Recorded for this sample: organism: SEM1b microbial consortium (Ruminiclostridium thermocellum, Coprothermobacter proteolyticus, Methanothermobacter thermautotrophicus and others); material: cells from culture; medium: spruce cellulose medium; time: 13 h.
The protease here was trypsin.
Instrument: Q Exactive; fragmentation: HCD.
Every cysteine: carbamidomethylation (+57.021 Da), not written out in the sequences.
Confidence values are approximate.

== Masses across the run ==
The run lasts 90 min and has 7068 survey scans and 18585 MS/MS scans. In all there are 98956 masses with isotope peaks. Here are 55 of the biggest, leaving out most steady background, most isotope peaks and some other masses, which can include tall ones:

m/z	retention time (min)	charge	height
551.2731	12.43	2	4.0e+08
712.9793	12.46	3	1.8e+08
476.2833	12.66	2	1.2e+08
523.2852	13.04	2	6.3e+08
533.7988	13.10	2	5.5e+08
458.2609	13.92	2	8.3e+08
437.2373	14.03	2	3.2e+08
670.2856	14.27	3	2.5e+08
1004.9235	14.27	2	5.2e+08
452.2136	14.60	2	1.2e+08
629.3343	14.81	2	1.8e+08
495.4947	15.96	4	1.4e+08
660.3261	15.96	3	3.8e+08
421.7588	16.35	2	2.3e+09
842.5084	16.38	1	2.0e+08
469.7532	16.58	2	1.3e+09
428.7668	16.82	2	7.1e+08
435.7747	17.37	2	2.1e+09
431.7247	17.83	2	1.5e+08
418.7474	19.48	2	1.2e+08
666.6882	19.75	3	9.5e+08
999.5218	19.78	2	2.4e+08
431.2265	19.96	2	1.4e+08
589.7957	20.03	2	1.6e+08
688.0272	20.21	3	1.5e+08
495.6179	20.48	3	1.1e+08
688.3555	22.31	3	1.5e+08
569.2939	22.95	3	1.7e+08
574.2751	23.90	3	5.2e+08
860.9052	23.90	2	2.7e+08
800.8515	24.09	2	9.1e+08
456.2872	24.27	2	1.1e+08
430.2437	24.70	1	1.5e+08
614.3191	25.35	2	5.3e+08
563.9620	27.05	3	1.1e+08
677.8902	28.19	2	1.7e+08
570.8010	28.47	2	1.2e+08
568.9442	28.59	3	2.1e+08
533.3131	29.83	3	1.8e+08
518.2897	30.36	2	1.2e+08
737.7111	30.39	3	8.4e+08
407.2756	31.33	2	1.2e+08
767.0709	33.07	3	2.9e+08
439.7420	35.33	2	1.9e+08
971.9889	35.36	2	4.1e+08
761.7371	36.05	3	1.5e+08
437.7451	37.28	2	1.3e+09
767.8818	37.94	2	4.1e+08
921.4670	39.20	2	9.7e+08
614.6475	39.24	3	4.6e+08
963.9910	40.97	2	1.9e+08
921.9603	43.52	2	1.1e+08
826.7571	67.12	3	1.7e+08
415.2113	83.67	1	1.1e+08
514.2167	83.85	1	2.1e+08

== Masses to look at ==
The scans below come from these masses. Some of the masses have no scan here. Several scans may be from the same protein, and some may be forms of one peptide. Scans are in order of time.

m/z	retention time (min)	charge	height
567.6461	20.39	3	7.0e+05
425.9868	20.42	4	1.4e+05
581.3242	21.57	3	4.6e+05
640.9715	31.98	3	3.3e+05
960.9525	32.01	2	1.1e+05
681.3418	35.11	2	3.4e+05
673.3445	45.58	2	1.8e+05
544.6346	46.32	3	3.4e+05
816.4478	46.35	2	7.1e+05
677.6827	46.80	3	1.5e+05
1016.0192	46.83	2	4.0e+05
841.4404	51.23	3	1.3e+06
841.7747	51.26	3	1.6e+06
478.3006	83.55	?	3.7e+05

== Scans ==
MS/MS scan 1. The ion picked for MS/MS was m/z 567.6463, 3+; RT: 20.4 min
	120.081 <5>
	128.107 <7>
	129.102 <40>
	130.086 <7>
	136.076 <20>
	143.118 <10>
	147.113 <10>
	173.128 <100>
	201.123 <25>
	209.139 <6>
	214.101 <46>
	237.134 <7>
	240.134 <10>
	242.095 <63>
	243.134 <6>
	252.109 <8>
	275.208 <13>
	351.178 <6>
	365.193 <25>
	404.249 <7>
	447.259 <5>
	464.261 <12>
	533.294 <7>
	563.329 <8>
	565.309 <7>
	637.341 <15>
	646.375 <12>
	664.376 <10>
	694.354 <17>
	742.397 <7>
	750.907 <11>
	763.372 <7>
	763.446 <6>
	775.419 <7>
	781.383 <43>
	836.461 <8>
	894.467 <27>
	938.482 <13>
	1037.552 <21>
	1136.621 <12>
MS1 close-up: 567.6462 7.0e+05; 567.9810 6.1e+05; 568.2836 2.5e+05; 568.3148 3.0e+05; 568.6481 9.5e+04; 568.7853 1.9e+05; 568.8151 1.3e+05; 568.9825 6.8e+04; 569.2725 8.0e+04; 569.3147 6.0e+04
Matched peaks:
m/z 129.10: y1-H2O
m/z 130.09: y1-NH3
m/z 136.08: imm. Y
m/z 147.11: y1
m/z 173.13: a2
m/z 201.12: b2
m/z 209.14: internal HV-CO
m/z 237.13: internal HV
m/z 243.13: internal EI
m/z 252.11: internal NH
m/z 275.21: y2
m/z 351.18: internal NHV
m/z 365.19: internal LNH
m/z 404.25: y3
m/z 464.26: internal VLNH
m/z 533.29: y4
m/z 565.31: b5
m/z 637.34: y10²⁺
m/z 646.38: y5
m/z 664.38: b6
m/z 742.40: y12-NH3²⁺
m/z 750.91: y12²⁺
m/z 763.45: b7
m/z 775.42: y6
m/z 938.48: y7
m/z 1037.55: y8
m/z 1136.62: y9
ID: TVLNHVVYEIEEKK
Certainty: almost certain

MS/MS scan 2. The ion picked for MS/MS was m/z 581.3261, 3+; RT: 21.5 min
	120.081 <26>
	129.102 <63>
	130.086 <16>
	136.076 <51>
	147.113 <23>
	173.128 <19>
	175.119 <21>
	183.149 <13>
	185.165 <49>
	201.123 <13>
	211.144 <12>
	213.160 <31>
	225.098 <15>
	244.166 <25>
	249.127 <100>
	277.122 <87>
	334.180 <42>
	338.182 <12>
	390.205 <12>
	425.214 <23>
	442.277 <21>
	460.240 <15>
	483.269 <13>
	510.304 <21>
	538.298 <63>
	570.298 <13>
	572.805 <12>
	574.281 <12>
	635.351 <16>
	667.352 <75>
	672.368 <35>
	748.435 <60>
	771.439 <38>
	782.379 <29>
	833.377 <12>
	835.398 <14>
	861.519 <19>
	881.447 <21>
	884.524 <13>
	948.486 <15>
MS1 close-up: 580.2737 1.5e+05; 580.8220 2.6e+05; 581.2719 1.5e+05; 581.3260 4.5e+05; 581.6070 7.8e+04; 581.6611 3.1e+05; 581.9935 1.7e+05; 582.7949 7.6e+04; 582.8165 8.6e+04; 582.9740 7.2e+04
Matched peaks:
m/z 129.10: y1-H2O
m/z 130.09: y1-NH3
m/z 147.11: y1
m/z 173.13: a2
m/z 183.15: internal LP-CO
m/z 185.17: internal IV-CO
m/z 201.12: b2
m/z 211.14: internal LP
m/z 213.16: internal IV
m/z 225.10: internal SH
m/z 334.18: y7²⁺
m/z 338.18: internal LSH
m/z 425.21: b4
m/z 483.27: y5
m/z 510.30: a5
m/z 538.30: b5
m/z 570.30: y6
m/z 635.35: b6
m/z 667.35: y7
m/z 748.44: b7
m/z 782.38: y8
m/z 861.52: b8
m/z 881.45: y9
ID: SLSHLPIIVDPSHAAGK
Certainty: almost certain

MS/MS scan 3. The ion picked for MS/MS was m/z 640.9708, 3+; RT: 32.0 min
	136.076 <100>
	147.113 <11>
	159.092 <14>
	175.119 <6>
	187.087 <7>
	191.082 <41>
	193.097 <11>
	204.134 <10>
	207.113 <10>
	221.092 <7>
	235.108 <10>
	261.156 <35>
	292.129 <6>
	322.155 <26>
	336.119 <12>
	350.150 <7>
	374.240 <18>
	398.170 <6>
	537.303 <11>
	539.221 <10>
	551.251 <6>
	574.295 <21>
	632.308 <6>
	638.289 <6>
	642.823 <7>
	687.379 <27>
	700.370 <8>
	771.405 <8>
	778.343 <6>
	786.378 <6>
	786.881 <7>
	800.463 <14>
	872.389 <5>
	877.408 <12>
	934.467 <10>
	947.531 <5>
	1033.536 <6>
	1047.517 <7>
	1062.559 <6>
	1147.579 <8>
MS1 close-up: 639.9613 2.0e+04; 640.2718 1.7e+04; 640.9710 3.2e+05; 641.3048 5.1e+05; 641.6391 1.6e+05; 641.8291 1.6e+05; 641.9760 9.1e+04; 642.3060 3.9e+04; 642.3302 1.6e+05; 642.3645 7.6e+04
Matched peaks:
m/z 136.08: imm. Y
m/z 147.11: y1
m/z 159.09: imm. W
m/z 204.13: y2
m/z 207.11: internal YA-CO
m/z 235.11: internal YA
m/z 261.16: y3
m/z 322.16: a2
m/z 350.15: b2
m/z 374.24: y4
m/z 398.17: internal YAY
m/z 537.30: y5
m/z 574.30: y10²⁺
m/z 642.82: y11²⁺
m/z 700.37: y6
m/z 771.41: y7
m/z 786.38: y14²⁺
m/z 786.88: y14²⁺ isotope
m/z 934.47: y8
m/z 1033.54: y9
m/z 1147.58: y10
ID: YWDATHNVYAYYIGGK
Certainty: almost certain
Probably mixed in: GYDFLIAEQAR, 2+, precursor 641.83. Ions: y1 175.12, b2 221.09, b3 336.12, y6 687.38, y7 800.46, y8 947.53, y9 1062.56

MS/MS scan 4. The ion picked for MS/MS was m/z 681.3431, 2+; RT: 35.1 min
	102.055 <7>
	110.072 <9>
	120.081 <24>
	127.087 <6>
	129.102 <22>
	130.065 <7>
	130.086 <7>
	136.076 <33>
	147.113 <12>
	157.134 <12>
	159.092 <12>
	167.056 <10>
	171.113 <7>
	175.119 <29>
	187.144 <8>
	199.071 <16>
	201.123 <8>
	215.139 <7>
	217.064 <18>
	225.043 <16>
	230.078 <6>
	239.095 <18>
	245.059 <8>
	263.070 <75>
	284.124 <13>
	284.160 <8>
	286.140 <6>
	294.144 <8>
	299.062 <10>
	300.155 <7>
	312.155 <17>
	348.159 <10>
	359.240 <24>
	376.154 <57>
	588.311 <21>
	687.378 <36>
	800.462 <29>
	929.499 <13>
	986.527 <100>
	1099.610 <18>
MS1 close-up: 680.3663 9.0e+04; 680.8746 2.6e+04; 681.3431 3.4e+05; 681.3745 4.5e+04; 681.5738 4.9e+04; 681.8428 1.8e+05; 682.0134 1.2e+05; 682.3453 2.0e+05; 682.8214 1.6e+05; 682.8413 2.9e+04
Matched peaks:
m/z 102.06: imm. E
m/z 171.11: internal IG
m/z 175.12: y1
m/z 199.07: b2-CH4SO
m/z 230.08: internal ND
m/z 245.06: b2-H2O
m/z 263.07: b2
m/z 286.14: internal DIG
m/z 300.16: internal IGE
m/z 312.16: b3-CH4SO
m/z 348.16: a3
m/z 359.24: y3
m/z 376.15: b3
m/z 588.31: y5
m/z 687.38: y6
m/z 800.46: y7
m/z 929.50: y8
m/z 986.53: y9
m/z 1099.61: y10
ID: M[+15.9949]DIGEIVNDAIR
Certainty: almost certain

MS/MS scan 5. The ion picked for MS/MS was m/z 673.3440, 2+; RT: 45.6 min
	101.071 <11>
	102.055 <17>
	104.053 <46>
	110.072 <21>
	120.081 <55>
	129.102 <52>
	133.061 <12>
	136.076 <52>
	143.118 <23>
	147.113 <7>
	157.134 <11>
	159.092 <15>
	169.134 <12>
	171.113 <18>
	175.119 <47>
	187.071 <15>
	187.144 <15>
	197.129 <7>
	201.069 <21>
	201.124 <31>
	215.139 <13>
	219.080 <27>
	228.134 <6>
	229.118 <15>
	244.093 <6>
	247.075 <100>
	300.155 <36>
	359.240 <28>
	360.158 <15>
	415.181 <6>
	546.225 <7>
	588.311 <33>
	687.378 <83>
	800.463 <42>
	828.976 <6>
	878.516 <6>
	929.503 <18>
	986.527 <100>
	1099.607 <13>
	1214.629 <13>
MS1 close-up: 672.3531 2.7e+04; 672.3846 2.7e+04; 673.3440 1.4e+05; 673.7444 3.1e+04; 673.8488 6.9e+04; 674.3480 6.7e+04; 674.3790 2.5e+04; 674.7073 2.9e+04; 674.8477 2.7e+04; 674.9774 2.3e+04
Against scan 4, the neutral mass is about 16.00 Da lighter. Shared peaks include scan 4's y1, y3, y5, y6, y7, y8, y9 and y10. Shifted by that mass: scan 4's b2 to 247.08, b3 to 360.16.
Matched peaks:
m/z 102.06: imm. E
m/z 104.05: imm. M
m/z 143.12: internal IG-CO
m/z 171.11: internal IG
m/z 175.12: y1
m/z 187.07: internal GE
m/z 201.12: internal DI-CO
m/z 219.08: a2
m/z 229.12: internal DI
m/z 247.08: b2
m/z 300.16: internal IGE
m/z 359.24: y3
m/z 360.16: b3
m/z 415.18: internal DIGE
m/z 546.23: b5
m/z 588.31: y5
m/z 687.38: y6
m/z 800.46: y7
m/z 929.50: y8
m/z 986.53: y9
m/z 1099.61: y10
m/z 1214.63: y11
ID: MDIGEIVNDAIR
Certainty: almost certain

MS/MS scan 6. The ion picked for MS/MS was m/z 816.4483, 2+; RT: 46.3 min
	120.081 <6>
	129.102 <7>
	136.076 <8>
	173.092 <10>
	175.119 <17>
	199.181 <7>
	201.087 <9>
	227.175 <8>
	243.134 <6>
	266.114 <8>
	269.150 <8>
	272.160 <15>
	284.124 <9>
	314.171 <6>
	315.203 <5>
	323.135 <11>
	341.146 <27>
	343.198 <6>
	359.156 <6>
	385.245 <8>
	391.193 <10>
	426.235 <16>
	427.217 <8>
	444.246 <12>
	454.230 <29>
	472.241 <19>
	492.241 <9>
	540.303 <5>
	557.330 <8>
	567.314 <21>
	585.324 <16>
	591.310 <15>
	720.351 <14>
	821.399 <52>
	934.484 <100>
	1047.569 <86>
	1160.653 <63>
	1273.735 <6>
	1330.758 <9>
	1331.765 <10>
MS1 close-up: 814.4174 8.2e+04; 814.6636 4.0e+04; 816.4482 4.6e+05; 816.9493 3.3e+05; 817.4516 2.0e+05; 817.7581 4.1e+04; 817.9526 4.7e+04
Matched peaks:
m/z 173.09: a2
m/z 175.12: y1
m/z 199.18: internal LL-CO
m/z 201.09: b2
m/z 227.18: internal LL
m/z 272.16: internal TGL
m/z 284.12: b3-H2O
m/z 341.15: b4-H2O
m/z 343.20: internal ATGL
m/z 359.16: b4
m/z 385.25: internal TGLL
m/z 391.19: y3
m/z 444.25: a5
m/z 454.23: b5-H2O
m/z 472.24: b5
m/z 492.24: y4
m/z 557.33: a6
m/z 567.31: b6-H2O
m/z 585.32: b6
m/z 591.31: y5
m/z 720.35: y6
m/z 821.40: y7
m/z 934.48: y8
m/z 1047.57: y9
m/z 1160.65: y10
m/z 1273.74: y11
m/z 1330.76: y12
m/z 1331.77: y12 isotope
ID: EATGLLIITEVTSER
Certainty: almost certain

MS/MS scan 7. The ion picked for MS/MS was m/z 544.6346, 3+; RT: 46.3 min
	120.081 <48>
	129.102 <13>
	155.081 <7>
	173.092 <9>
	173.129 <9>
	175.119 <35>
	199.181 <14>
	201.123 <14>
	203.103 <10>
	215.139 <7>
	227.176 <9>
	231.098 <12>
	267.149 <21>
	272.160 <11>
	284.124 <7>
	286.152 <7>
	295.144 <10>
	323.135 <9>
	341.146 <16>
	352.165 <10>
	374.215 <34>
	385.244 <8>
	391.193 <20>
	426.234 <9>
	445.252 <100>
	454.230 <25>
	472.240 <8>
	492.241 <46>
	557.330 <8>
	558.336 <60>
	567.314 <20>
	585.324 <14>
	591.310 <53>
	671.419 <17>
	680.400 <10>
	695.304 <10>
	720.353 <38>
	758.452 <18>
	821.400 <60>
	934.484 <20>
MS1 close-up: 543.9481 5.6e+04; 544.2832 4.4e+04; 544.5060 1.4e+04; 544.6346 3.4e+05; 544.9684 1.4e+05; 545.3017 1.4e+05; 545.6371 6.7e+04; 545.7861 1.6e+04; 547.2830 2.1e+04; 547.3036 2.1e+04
The same neutral mass as scan 6, in a different charge state and at about the same time. Recurring here: that scan's b6, y1, y3, y4, y5, y6, y7 and y8.
Matched peaks:
m/z 173.09: a2
m/z 173.13: internal VT-CO
m/z 175.12: y1
m/z 199.18: internal LL-CO
m/z 201.12: internal VT
m/z 203.10: internal TE-CO
m/z 215.14: internal IT
m/z 227.18: internal LL
m/z 231.10: internal TE
m/z 272.16: internal TGL
m/z 284.12: b3-H2O
m/z 286.15: y2-H2O
m/z 341.15: b4-H2O
m/z 352.17: y6-NH3²⁺
m/z 385.24: internal TGLL
m/z 391.19: y3
m/z 454.23: b5-H2O
m/z 472.24: b5
m/z 492.24: y4
m/z 557.33: a6
m/z 567.31: b6-H2O
m/z 585.32: b6
m/z 591.31: y5
m/z 680.40: b7-H2O
m/z 720.35: y6
m/z 821.40: y7
m/z 934.48: y8
ID: EATGLLIITEVTSER
Certainty: almost certain

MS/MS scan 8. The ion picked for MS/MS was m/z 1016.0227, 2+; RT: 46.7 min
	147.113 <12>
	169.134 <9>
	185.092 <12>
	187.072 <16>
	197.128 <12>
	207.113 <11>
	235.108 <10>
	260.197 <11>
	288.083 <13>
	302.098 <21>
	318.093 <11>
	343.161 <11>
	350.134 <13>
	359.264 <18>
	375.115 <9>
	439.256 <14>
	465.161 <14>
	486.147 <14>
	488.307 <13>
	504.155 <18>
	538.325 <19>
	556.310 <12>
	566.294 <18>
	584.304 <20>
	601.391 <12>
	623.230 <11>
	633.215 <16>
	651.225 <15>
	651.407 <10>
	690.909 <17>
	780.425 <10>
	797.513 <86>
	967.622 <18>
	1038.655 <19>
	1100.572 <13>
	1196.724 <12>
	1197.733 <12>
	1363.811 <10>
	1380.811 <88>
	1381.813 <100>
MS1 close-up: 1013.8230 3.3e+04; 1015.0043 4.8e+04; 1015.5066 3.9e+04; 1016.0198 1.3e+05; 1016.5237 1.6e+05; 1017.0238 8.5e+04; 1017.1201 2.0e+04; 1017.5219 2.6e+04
Matched peaks:
m/z 147.11: y1
m/z 169.13: internal PV-CO
m/z 185.09: internal PS
m/z 187.07: internal GE
m/z 197.13: internal PV
m/z 207.11: a2
m/z 235.11: b2
m/z 260.20: y2
m/z 288.08: internal DDG
m/z 302.10: internal DGE
m/z 318.09: internal SDD
m/z 343.16: internal PSGT
m/z 350.13: b3
m/z 359.26: y3
m/z 375.12: internal SDDG
m/z 439.26: internal PVLE
m/z 465.16: b4
m/z 488.31: y4
m/z 538.33: internal PVLEV
m/z 601.39: y5
m/z 623.23: a6
m/z 633.22: b6-H2O
m/z 651.23: b6
m/z 651.41: internal PVLEVI
m/z 690.91: y14²⁺
m/z 797.51: y7
m/z 967.62: y9
m/z 1038.66: y10
m/z 1196.72: y12
m/z 1197.73: y12 isotope
m/z 1380.81: y14
m/z 1381.81: y14 isotope
ID: FSDDGEPSGTAGLPVLEVIK
Certainty: almost certain

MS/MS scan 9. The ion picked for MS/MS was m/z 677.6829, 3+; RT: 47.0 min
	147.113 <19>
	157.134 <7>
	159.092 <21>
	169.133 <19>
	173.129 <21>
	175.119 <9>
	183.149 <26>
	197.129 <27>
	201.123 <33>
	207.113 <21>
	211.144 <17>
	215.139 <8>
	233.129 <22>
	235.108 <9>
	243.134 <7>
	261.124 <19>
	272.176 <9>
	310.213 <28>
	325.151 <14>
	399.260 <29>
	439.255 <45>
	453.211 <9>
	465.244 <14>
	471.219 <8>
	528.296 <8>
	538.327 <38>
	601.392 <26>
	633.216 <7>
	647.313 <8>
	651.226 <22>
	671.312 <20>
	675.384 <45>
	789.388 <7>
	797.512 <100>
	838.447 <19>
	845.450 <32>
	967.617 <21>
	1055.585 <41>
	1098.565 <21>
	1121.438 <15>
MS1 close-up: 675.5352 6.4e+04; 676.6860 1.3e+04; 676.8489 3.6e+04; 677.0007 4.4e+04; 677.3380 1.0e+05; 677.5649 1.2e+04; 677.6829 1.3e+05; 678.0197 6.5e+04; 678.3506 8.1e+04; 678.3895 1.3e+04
The same neutral mass as scan 8, at another charge and at about the same time. The peaks in common include that scan's b2, b6, y1, y5, y7 and y9.
Matched peaks:
m/z 147.11: y1
m/z 207.11: a2
m/z 235.11: b2
m/z 310.21: internal LPV
m/z 399.26: y7²⁺
m/z 439.26: internal PVLE
m/z 471.22: internal PSGTAG
m/z 538.33: internal PVLEV
m/z 601.39: y5
m/z 633.22: b6-H2O
m/z 651.23: b6
m/z 797.51: y7
m/z 967.62: y9
m/z 1121.44: b12
ID: FSDDGEPSGTAGLPVLEVIK
Certainty: highly likely

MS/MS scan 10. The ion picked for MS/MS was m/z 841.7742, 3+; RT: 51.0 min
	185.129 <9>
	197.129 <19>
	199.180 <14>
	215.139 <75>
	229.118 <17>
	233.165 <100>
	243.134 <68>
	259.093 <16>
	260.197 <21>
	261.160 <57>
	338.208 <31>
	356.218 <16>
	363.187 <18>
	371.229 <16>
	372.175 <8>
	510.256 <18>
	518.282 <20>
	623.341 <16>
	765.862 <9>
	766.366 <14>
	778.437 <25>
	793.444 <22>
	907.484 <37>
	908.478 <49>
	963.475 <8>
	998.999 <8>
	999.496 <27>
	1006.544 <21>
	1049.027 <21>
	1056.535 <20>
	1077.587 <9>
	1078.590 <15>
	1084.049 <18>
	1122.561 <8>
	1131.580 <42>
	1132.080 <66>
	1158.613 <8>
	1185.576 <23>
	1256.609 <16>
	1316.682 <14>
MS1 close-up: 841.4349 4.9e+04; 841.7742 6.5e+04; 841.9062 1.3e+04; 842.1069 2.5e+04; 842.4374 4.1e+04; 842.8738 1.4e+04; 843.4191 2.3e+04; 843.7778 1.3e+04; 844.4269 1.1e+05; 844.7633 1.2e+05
Matched peaks:
m/z 185.13: internal IA
m/z 197.13: internal PV
m/z 229.12: internal VE
m/z 233.17: a2
m/z 259.09: internal EE
m/z 260.20: y2
m/z 261.16: b2
m/z 371.23: y3-H2O
m/z 372.18: internal IEE
m/z 518.28: y4
m/z 778.44: y6
m/z 907.48: y7
m/z 1006.54: y8
m/z 1077.59: y9
m/z 1078.59: y9 isotope
m/z 1122.56: y20-H2O²⁺
m/z 1131.58: y20²⁺
m/z 1132.08: y20²⁺ isotope
m/z 1316.68: b12
ID: FIASVRPVSTEEEAVEFIEELK selected as M+1
Certainty: highly likely
Probably mixed in: ELLAVALCHEIDHLDGILFTDK, 3+, precursor 841.44. Ions: b2 243.13, b3 356.22, y3 363.19, y4 510.26, y5 623.34, y7 793.44, y8 908.48, y10 1158.61

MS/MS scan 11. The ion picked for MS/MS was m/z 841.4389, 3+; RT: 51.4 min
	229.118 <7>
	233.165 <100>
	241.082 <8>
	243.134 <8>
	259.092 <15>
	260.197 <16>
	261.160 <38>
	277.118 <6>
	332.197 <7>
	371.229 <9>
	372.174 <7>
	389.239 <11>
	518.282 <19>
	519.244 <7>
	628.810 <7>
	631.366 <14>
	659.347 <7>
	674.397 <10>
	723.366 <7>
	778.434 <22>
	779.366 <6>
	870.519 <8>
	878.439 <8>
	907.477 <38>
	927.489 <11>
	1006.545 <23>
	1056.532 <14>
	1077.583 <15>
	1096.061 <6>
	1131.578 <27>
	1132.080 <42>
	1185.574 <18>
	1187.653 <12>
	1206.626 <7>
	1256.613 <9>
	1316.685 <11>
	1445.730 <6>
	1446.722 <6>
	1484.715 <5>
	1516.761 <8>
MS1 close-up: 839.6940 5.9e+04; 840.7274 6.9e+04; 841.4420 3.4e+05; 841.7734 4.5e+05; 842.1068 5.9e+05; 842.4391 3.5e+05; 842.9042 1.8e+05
Matched peaks:
m/z 229.12: internal VE
m/z 233.17: a2
m/z 241.08: internal EE-H2O
m/z 243.13: internal IE
m/z 259.09: internal EE
m/z 260.20: y2
m/z 261.16: b2
m/z 277.12: internal EF
m/z 332.20: b3
m/z 371.23: y3-H2O
m/z 372.17: internal IEE
m/z 389.24: y3
m/z 518.28: y4
m/z 519.24: internal EFIE
m/z 631.37: y5
m/z 674.40: b6
m/z 723.37: b13²⁺
m/z 778.43: y6
m/z 870.52: b8
m/z 907.48: y7
m/z 1006.55: y8
m/z 1077.58: y9
m/z 1096.06: y19²⁺
m/z 1131.58: y20²⁺
m/z 1132.08: y20²⁺ isotope
m/z 1206.63: y10
m/z 1316.69: b12
m/z 1445.73: b13
m/z 1446.72: b13 isotope
m/z 1516.76: b14
ID: FIASVRPVSTEEEAVEFIEELK
Certainty: almost certain

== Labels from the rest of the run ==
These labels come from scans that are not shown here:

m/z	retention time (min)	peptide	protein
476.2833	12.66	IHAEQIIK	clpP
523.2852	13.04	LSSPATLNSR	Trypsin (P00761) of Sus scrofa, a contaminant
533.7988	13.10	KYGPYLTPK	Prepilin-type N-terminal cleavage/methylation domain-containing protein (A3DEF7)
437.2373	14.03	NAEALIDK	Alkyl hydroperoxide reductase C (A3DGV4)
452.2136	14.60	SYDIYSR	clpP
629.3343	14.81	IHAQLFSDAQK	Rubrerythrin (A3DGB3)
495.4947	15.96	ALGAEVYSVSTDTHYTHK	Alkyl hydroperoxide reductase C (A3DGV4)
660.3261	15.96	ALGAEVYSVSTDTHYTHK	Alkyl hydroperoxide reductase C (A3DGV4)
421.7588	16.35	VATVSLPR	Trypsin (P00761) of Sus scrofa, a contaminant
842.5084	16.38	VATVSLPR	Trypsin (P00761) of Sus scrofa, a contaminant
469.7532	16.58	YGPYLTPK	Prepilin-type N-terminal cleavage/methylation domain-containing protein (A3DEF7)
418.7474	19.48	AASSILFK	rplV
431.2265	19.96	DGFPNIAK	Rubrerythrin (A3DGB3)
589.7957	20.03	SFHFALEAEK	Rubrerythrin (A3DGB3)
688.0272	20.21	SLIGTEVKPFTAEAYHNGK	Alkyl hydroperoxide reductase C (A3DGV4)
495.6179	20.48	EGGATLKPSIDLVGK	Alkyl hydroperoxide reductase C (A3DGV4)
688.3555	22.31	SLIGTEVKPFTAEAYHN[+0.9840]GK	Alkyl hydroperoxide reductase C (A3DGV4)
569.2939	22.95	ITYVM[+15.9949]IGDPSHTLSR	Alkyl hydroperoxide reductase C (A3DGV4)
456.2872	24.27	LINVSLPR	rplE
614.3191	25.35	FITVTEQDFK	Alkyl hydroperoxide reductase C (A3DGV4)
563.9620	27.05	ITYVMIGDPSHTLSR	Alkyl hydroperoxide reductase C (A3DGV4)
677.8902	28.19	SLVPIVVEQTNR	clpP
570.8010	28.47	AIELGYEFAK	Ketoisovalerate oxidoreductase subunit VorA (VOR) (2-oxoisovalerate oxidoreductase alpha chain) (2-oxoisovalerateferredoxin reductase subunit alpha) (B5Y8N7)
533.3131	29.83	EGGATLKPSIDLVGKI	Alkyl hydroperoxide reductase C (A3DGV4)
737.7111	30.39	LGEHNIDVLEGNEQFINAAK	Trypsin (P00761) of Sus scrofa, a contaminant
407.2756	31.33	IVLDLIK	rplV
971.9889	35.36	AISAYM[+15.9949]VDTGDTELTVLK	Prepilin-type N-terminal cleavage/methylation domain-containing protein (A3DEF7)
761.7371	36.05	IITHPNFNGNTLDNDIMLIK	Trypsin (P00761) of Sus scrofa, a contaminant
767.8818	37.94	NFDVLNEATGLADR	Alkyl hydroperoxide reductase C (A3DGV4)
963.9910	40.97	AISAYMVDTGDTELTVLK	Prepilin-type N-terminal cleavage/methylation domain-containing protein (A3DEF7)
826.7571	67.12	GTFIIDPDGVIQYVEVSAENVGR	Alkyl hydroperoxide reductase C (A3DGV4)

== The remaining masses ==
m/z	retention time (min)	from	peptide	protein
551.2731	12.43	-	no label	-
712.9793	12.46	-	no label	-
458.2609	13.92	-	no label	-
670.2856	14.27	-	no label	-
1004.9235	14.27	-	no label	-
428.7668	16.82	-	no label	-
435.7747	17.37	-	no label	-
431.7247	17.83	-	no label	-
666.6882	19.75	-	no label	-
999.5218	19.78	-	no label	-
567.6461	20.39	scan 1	TVLNHVVYEIEEKK	Uncharacterized protein family UPF0029, Impact, N-terminal protein (A3DH56)
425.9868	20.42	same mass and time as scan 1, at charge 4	TVLNHVVYEIEEKK	Uncharacterized protein family UPF0029, Impact, N-terminal protein (A3DH56)
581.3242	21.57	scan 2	SLSHLPIIVDPSHAAGK	Phospho-2-dehydro-3-deoxyheptonate aldolase (A3DGD7)
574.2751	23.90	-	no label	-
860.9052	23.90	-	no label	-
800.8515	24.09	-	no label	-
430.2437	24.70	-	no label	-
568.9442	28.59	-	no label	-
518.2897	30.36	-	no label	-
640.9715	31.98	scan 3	YWDATHNVYAYYIGGK	Uncharacterized protein family UPF0029, Impact, N-terminal protein (A3DH56)
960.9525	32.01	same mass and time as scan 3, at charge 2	YWDATHNVYAYYIGGK	Uncharacterized protein family UPF0029, Impact, N-terminal protein (A3DH56)
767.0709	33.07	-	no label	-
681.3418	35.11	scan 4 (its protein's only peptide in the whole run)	M[+15.9949]DIGEIVNDAIR	DUF4013 domain-containing protein (A0A7J4MWH1) (rests on one peptide)
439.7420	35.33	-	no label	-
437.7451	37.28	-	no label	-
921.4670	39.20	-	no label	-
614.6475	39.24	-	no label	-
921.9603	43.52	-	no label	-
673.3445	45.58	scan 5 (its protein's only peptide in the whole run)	MDIGEIVNDAIR	DUF4013 domain-containing protein (A0A7J4MWH1) (rests on one peptide)
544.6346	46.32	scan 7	EATGLLIITEVTSER	Phospho-2-dehydro-3-deoxyheptonate aldolase (A3DGD7)
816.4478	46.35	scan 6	EATGLLIITEVTSER	Phospho-2-dehydro-3-deoxyheptonate aldolase (A3DGD7)
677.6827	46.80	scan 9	FSDDGEPSGTAGLPVLEVIK	Uncharacterized protein family UPF0029, Impact, N-terminal protein (A3DH56)
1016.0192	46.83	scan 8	FSDDGEPSGTAGLPVLEVIK	Uncharacterized protein family UPF0029, Impact, N-terminal protein (A3DH56)
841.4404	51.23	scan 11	FIASVRPVSTEEEAVEFIEELK	Uncharacterized protein family UPF0029, Impact, N-terminal protein (A3DH56)
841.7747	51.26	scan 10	FIASVRPVSTEEEAVEFIEELK selected as M+1	Uncharacterized protein family UPF0029, Impact, N-terminal protein (A3DH56)
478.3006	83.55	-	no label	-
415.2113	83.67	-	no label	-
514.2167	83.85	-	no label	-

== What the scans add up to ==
- Scans 1, 3, 8, 9, 10 and 11: 4 peptides of Uncharacterized protein family UPF0029, Impact, N-terminal protein (Cthe_2078, A3DH56, Acetivibrio thermocellus). These scans cover residues 8-21, 24-45, 48-63 and 69-88 of its 219 residues.
- Scans 2, 6 and 7: 2 peptides of Phospho-2-dehydro-3-deoxyheptonate aldolase (Cthe_1795, A3DGD7, Acetivibrio thermocellus). These scans cover residues 155-169 and 260-276 of its 341 residues.